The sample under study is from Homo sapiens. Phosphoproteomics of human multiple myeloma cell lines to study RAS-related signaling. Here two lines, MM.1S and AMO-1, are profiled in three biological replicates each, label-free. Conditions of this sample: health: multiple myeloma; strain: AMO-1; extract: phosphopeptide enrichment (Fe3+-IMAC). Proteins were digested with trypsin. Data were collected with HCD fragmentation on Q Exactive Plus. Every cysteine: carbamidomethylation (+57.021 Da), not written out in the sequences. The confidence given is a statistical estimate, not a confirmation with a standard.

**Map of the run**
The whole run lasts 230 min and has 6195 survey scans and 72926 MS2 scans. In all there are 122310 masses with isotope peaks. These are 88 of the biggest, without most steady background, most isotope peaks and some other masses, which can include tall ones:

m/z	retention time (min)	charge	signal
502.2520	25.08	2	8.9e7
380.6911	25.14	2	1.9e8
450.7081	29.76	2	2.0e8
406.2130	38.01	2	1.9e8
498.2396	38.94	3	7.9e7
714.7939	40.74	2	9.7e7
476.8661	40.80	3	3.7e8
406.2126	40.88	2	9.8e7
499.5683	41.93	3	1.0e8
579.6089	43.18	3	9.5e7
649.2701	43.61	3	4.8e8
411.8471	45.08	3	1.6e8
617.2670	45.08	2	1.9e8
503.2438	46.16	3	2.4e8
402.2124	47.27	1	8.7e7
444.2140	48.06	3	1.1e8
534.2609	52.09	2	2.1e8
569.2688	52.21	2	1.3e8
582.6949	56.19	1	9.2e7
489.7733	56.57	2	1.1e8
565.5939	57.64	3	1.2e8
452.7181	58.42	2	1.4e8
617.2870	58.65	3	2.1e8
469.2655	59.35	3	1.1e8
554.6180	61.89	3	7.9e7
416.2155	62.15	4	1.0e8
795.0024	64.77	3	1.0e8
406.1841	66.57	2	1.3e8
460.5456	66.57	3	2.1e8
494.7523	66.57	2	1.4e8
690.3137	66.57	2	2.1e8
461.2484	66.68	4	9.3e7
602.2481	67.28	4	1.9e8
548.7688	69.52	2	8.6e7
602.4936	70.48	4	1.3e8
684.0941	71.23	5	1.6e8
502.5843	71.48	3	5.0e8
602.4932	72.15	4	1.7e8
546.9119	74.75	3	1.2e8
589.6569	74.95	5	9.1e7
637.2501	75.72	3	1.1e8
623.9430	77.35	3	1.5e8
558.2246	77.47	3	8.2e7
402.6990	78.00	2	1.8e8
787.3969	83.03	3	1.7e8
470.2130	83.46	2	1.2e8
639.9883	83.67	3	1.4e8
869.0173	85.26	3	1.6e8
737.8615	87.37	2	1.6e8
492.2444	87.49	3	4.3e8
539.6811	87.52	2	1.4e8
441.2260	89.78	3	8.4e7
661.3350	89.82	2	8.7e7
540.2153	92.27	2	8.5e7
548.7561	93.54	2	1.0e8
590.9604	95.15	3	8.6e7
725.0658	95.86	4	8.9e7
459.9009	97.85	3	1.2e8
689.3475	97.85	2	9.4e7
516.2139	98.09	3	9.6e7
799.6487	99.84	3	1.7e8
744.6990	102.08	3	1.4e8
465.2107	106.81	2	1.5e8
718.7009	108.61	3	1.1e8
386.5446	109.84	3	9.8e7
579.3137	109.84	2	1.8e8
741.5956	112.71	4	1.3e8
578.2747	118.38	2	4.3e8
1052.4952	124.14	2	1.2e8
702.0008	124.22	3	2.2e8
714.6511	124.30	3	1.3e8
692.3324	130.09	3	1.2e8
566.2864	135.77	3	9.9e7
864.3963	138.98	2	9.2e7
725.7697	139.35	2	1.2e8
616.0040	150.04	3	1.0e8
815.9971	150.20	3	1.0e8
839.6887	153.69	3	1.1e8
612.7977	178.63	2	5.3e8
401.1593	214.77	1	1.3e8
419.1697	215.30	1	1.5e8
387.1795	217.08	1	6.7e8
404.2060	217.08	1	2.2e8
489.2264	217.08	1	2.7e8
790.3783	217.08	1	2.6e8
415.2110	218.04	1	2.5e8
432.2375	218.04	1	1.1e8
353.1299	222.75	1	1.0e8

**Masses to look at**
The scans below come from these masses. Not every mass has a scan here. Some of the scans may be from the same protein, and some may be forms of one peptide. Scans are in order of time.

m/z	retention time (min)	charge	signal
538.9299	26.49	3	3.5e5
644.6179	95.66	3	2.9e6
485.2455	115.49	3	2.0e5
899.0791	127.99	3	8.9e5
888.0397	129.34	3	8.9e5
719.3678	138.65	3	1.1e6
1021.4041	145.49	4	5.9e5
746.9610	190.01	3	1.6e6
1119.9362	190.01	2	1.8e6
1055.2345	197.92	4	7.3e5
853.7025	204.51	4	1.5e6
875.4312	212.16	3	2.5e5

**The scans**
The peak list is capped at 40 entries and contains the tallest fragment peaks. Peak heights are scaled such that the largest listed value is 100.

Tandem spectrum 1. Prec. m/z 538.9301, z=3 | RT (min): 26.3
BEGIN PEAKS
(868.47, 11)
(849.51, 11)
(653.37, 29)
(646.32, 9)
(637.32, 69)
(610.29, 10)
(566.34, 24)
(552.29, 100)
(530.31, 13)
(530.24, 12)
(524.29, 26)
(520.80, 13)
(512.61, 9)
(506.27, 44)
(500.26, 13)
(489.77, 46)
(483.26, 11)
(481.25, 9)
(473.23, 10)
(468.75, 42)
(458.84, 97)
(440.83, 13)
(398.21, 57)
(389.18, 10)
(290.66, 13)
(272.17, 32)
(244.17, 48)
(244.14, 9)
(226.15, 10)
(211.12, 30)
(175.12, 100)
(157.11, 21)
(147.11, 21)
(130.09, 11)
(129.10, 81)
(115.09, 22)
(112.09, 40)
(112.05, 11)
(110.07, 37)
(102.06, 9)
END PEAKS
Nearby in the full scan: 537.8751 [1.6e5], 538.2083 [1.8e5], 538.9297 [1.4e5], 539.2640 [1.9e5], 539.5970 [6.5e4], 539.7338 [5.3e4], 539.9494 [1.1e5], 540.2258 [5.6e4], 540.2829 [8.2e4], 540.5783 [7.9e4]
ID: RSPGPGPSQSPRS(ph)PK (confidence 99%)
Ions assigned: 112.09 is imm(R-NH3); 129.10 is y1-H2O; 130.09 is y1-NH3; 147.11 is y1; 226.15 is y2-H2O; 244.14 is b2; 244.17 is y2; 398.21 is b4; 483.26 is y9-H3PO4++; 506.27 is p-H3PO4+++; 524.29 is a6; 552.29 is b6; 566.34 is y5-H3PO4; 637.32 is b13-H3PO4++; 653.37 is y6-H3PO4

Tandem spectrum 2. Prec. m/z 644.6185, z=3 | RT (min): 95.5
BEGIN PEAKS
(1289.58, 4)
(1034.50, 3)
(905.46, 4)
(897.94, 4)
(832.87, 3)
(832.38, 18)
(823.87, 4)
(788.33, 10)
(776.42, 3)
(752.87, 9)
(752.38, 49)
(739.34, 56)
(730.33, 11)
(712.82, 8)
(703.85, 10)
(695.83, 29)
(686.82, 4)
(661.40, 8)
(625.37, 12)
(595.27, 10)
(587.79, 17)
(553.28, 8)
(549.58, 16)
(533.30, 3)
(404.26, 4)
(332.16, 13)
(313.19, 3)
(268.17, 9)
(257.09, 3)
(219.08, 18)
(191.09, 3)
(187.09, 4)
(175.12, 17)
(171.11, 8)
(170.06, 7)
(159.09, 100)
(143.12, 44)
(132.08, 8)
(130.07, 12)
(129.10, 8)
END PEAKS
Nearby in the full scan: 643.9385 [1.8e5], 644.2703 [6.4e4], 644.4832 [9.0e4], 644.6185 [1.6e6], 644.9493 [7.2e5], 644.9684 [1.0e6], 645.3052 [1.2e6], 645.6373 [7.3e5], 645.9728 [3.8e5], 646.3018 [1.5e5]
ID: GLWSTDS(ph)AEEDKETKR (confidence 95%)
Ions assigned: 143.12 is a2; 159.09 is imm(W); 171.11 is b2; 175.12 is y1; 404.26 is y3; 533.30 is y4; 553.28 is y9++; 587.79 is y10-H3PO4++; 661.40 is y5; 695.83 is y12-H3PO4++; 739.34 is y13-H3PO4++; 776.42 is y6; 788.33 is y13++; 832.38 is y14-H3PO4++; 905.46 is y7; 1034.50 is y8; 1289.58 is y11-H3PO4

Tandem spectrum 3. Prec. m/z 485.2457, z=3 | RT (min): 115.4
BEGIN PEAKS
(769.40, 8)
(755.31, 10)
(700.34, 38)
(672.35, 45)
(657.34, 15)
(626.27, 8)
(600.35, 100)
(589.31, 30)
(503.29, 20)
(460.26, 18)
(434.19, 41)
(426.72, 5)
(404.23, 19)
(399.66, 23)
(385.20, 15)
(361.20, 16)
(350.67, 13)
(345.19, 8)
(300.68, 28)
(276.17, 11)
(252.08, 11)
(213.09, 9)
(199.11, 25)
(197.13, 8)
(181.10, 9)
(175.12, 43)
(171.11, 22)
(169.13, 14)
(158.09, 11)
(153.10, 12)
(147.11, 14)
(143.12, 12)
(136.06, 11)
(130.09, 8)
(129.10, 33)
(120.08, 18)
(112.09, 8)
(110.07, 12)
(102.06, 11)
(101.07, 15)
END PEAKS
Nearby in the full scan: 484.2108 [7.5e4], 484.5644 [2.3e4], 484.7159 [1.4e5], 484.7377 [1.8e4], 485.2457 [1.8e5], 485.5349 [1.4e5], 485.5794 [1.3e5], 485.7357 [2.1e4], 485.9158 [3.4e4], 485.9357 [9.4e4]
ID: KFS(ph)PSQVPVQTR (confidence 85%) / KFSPS(ph)QVPVQTR (confidence 15%)
Ions assigned (first sequence): 101.07 is imm(Q); 112.09 is imm(R-NH3); 120.08 is imm(F); 158.09 is y1-NH3; 175.12 is y1; 276.17 is b2; 300.68 is y5++; 345.19 is b3-H3PO4; 404.23 is y3; 503.29 is y4; 600.35 is y5; 657.34 is b6-H3PO4; 755.31 is b6

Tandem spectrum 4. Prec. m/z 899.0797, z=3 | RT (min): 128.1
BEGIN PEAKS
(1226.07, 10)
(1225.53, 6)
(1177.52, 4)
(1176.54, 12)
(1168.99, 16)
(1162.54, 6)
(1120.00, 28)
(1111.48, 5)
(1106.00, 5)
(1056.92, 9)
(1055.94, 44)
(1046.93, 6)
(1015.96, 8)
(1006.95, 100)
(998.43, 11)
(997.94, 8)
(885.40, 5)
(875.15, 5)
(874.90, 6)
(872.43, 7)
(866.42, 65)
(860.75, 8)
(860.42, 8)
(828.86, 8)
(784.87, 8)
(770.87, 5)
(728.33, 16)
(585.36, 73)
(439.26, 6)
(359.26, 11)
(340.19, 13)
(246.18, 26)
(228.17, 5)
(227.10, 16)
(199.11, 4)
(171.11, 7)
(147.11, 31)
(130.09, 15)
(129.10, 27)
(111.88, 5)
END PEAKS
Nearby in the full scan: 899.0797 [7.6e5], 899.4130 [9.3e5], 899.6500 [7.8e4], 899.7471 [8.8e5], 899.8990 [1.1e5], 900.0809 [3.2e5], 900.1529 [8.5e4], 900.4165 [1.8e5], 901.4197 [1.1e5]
ID: LGADES(ph)EEEGRRGSLSNAGDPEIVK (confidence 50%) / LGADESEEEGRRGS(ph)LSNAGDPEIVK (confidence 35%)
Ions assigned (first sequence): 129.10 is y1-H2O; 130.09 is y1-NH3; 147.11 is y1; 171.11 is b2; 199.11 is PE-CO internal; 227.10 is PE internal; 228.17 is y2-H2O; 246.18 is y2; 340.19 is PEI internal; 359.26 is y3; 439.26 is PEIV internal; 585.36 is y5; 728.33 is b14-H3PO4++; 784.87 is b15-H3PO4++; 866.42 is p-H3PO4+++; 885.40 is b17-H3PO4++; 1006.95 is b20-H3PO4++; 1046.93 is b20-H2O++; 1055.94 is b20++; 1120.00 is b22-H3PO4++; 1168.99 is b22++; 1176.54 is b23-H3PO4++; 1225.53 is b23++; 1226.07 is b24-H3PO4++

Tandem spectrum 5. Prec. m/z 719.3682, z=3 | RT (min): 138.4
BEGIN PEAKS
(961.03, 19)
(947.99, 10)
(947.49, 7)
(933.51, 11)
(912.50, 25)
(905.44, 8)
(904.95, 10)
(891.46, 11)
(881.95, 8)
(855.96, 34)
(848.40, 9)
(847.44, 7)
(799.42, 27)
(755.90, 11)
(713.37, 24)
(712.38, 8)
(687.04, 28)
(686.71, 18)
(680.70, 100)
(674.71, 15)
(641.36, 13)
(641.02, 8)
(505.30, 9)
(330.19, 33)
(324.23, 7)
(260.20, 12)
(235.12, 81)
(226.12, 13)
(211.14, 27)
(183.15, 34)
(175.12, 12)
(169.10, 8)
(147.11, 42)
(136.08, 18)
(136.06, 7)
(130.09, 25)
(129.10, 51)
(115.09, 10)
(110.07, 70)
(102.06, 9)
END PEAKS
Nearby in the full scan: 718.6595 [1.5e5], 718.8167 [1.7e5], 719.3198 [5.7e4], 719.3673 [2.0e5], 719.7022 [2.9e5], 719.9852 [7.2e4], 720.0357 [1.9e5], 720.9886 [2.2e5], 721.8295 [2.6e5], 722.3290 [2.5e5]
ID: HPLLSSGGPQS(ph)PLRGSTGSLK (confidence 65%) / HPLLSSGGPQSPLRGS(ph)TGSLK (confidence 25%) / HPLLSS(ph)GGPQSPLRGSTGSLK (confidence 5%)
Ions assigned (first sequence): 110.07 is imm(H); 129.10 is y1-H2O; 130.09 is y1-NH3; 147.11 is y1; 183.15 is PL-CO internal; 211.14 is PL internal; 226.12 is PQ internal; 235.12 is b2; 260.20 is y2; 324.23 is PLL internal; 330.19 is b3-H2O; 505.30 is y5; 686.71 is p-H3PO4+++; 687.04 is p-H3PO4+++ isotope; 712.38 is y15-H3PO4++; 713.37 is p-H2O+++; 755.90 is y16-H3PO4++; 799.42 is y17-H3PO4++; 848.40 is y17++; 855.96 is y18-H3PO4++; 904.95 is y18++; 905.44 is b18++; 912.50 is y19-H3PO4++; 961.03 is y20-H3PO4++

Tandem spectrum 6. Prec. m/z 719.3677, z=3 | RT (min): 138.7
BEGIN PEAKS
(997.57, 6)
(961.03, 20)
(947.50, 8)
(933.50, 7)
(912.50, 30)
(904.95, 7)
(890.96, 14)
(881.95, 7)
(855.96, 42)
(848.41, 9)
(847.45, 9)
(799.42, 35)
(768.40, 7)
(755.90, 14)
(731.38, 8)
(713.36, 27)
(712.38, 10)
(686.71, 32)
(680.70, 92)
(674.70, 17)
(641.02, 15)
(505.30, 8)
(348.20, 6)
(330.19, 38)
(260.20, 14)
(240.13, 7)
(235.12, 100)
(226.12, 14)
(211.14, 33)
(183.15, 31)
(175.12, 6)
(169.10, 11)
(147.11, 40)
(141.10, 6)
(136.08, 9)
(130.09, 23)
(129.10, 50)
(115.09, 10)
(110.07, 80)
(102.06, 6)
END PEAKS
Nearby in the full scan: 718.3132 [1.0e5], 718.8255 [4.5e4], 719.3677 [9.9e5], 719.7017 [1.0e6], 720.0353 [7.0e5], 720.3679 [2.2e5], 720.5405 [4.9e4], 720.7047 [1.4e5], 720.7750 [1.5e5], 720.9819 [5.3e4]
ID: HPLLSSGGPQSPLRGS(ph)TGSLK (confidence 50%) / HPLLSSGGPQS(ph)PLRGSTGSLK (confidence 40%)
Ions assigned (first sequence): 110.07 is imm(H); 129.10 is y1-H2O; 130.09 is y1-NH3; 147.11 is y1; 183.15 is PL-CO internal; 211.14 is PL internal; 226.12 is PQ internal; 235.12 is b2; 260.20 is y2; 330.19 is b3-H2O; 348.20 is b3; 505.30 is y5; 686.71 is p-H3PO4+++; 712.38 is y15-H3PO4++; 713.36 is p-H2O+++; 731.38 is b8-H2O; 755.90 is y16-H3PO4++; 799.42 is y17-H3PO4++; 848.41 is y17++; 855.96 is y18-H3PO4++; 904.95 is y18++; 912.50 is y19-H3PO4++; 961.03 is y20-H3PO4++; 997.57 is y10-H3PO4

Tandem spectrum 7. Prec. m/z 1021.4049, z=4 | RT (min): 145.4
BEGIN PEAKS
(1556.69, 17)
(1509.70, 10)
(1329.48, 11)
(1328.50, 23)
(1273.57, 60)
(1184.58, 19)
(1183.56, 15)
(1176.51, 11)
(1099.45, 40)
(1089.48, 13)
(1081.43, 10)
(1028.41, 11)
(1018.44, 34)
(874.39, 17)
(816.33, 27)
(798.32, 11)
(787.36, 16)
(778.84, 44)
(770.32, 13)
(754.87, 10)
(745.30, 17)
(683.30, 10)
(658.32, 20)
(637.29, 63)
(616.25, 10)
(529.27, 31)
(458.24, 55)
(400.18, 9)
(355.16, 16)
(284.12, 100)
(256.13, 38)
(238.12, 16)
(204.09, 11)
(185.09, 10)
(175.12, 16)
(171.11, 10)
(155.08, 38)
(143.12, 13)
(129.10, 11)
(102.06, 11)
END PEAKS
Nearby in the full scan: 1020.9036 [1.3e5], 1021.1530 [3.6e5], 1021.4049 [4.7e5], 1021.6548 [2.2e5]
ID: unassigned

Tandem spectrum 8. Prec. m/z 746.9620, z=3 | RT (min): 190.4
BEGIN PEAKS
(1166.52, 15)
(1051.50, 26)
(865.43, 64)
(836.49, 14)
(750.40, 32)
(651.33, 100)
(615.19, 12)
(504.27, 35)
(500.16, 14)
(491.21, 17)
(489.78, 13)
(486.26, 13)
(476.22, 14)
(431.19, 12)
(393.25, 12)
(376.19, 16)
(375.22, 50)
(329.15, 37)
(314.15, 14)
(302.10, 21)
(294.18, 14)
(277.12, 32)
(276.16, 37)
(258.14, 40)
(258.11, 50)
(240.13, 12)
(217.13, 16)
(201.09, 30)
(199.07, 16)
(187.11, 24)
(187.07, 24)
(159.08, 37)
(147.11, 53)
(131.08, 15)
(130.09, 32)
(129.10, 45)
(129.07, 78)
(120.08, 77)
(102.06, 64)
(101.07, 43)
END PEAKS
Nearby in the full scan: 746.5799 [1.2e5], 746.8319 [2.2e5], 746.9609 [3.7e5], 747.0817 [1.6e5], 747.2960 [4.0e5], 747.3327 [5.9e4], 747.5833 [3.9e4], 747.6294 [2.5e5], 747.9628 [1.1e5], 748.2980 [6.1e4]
ID: GAEAFGDS(ph)EEDGEDVFEVEK (confidence 99%)
Ions assigned: 101.07 is a2; 102.06 is imm(E); 120.08 is imm(F); 129.07 is b2; 129.10 is y1-H2O; 130.09 is y1-NH3; 147.11 is y1; 159.08 is GE-CO internal; 187.07 is GE internal; 201.09 is AE internal; 258.11 is b3; 258.14 is y2-H2O; 276.16 is y2; 277.12 is FE internal; 302.10 is EDG internal; 329.15 is b4; 375.22 is y3; 376.19 is VFE internal; 476.22 is b5; 486.26 is y4-H2O; 491.21 is EDVF internal; 504.27 is y4; 651.33 is y5; 750.40 is y6; 865.43 is y7; 1051.50 is y9; 1166.52 is y10

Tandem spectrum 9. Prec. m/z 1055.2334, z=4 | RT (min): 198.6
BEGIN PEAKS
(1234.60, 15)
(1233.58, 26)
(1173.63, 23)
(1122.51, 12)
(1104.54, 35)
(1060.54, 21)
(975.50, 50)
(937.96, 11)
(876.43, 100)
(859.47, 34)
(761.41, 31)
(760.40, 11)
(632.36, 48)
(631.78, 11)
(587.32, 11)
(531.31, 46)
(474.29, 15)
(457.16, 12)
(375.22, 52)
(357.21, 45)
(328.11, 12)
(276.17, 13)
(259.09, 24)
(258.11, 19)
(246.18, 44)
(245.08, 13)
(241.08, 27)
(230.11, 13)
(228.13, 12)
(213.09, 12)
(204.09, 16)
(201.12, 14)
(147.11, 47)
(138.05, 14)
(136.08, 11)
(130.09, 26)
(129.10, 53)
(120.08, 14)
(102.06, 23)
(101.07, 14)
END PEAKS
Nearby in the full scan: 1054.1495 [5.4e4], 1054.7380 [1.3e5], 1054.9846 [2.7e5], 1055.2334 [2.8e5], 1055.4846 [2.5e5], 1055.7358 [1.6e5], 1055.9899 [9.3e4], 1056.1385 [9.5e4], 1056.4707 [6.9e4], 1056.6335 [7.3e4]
ID: unidentified

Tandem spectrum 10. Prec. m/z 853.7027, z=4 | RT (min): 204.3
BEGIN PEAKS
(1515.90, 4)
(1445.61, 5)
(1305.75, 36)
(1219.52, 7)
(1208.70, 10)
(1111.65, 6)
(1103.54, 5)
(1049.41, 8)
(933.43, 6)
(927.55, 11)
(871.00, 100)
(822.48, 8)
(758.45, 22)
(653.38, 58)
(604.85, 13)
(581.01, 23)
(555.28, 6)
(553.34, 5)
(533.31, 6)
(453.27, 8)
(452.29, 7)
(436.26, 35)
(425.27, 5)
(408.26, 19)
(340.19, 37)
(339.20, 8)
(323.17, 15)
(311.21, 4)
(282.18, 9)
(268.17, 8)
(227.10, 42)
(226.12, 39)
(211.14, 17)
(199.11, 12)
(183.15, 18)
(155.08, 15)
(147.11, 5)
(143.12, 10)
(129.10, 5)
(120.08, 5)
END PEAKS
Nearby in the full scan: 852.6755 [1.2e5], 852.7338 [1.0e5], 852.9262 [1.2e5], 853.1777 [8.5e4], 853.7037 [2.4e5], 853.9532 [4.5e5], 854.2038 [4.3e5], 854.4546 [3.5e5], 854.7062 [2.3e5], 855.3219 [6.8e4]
ID: GIPLATGDTS(ph)PEPELLPGAPLPPPKEVINGNIK (confidence 75%) / GIPLATGDT(ph)SPEPELLPGAPLPPPKEVINGNIK (confidence 10%)
Ions assigned (first sequence): 129.10 is y1-H2O; 143.12 is a2; 147.11 is y1; 155.08 is PG internal; 183.15 is IP-CO internal; 199.11 is PE-CO internal; 211.14 is IP internal; 226.12 is PGA internal; 227.10 is PE internal; 268.17 is b3; 282.18 is PLA internal; 323.17 is PGAP internal; 339.20 is LPGA internal; 340.19 is PEL internal; 436.26 is PGAPL internal; 452.29 is b5; 453.27 is PELL internal; 533.31 is PGAPLP internal; 553.34 is b6; 555.28 is PLATGD internal; 581.01 is y17+++; 604.85 is y11++; 653.38 is y12++; 758.45 is y14++; 822.48 is y16++; 871.00 is y17++; 927.55 is y18++; 1111.65 is y10; 1208.70 is y11; 1219.52 is b12; 1305.75 is y12; 1445.61 is b14; 1515.90 is y14

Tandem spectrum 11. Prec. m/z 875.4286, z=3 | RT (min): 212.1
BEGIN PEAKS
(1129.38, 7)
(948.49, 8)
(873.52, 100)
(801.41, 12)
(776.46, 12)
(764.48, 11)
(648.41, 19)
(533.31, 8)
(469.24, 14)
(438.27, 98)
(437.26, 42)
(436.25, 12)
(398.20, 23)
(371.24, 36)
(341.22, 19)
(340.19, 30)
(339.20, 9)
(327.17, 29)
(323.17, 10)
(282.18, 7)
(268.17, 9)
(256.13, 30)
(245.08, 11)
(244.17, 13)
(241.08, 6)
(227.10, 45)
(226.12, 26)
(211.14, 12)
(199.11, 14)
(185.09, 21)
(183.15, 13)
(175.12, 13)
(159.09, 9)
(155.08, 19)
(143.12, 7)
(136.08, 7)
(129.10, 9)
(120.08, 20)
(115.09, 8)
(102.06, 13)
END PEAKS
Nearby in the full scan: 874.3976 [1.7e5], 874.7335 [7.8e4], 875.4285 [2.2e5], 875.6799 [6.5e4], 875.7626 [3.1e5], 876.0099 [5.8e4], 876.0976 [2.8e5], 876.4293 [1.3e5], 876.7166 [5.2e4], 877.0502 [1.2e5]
ID: GIPLAT(ph)GDTS(ph)PEPELLPGAPLPPPK (confidence 50%) / GIPLATGDT(ph)S(ph)PEPELLPGAPLPPPK (confidence 35%) / GIPLAT(ph)GDT(ph)SPEPELLPGAPLPPPK (confidence 5%)
Ions assigned (first sequence): 102.06 is imm(E); 129.10 is y1-H2O; 143.12 is a2; 226.12 is PGA internal; 244.17 is y2; 268.17 is b3; 282.18 is PLA internal; 323.17 is PGAP internal; 339.20 is LPGA internal; 340.19 is PEL internal; 341.22 is y3; 436.25 is PGAPL internal; 437.26 is y9++; 438.27 is y4; 533.31 is PGAPLP internal; 648.41 is y6; 776.46 is y8; 873.52 is y9

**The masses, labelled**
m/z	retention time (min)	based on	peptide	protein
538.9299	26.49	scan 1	RSPGPGPSQSPRS(ph)PK	CAMSAP3
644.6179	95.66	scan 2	GLWSTDS(ph)AEEDKETKR	MPHOSPH8
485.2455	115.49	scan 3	KFS(ph)PSQVPVQTR (site uncertain)	CAMSAP3
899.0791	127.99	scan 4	LGADES(ph)EEEGRRGSLSNAGDPEIVK (site uncertain)	NRDC
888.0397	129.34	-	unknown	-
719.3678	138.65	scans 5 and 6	HPLLSSGGPQS(ph)PLRGSTGSLK (site uncertain)	CAMSAP3
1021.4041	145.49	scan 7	unknown	-
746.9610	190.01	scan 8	GAEAFGDS(ph)EEDGEDVFEVEK	MPHOSPH8
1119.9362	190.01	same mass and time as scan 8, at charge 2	GAEAFGDS(ph)EEDGEDVFEVEK	MPHOSPH8
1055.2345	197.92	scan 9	unknown	-
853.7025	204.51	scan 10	GIPLATGDTS(ph)PEPELLPGAPLPPPKEVINGNIK (site uncertain)	EIF3G
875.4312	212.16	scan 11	GIPLAT(ph)GDTS(ph)PEPELLPGAPLPPPK (site uncertain)	EIF3G

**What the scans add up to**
- Scans 1, 3, 5 and 6: 3 peptides of Calmodulin-regulated spectrin-associated protein 3 (CAMSAP3, Q9P1Y5). These scans cover residues 358-378, 768-782 and 812-823 of its 1249 residues.
- Scans 2 and 8: 2 peptides of M-phase phosphoprotein 8 (MPHOSPH8, Q99549). These scans cover residues 44-63 and 397-412 of its 860 residues.
- Scans 10 and 11: 2 peptides of Eukaryotic translation initiation factor 3 subunit G (EIF3G, O75821). These scans cover residues 33-65 of its 320 residues.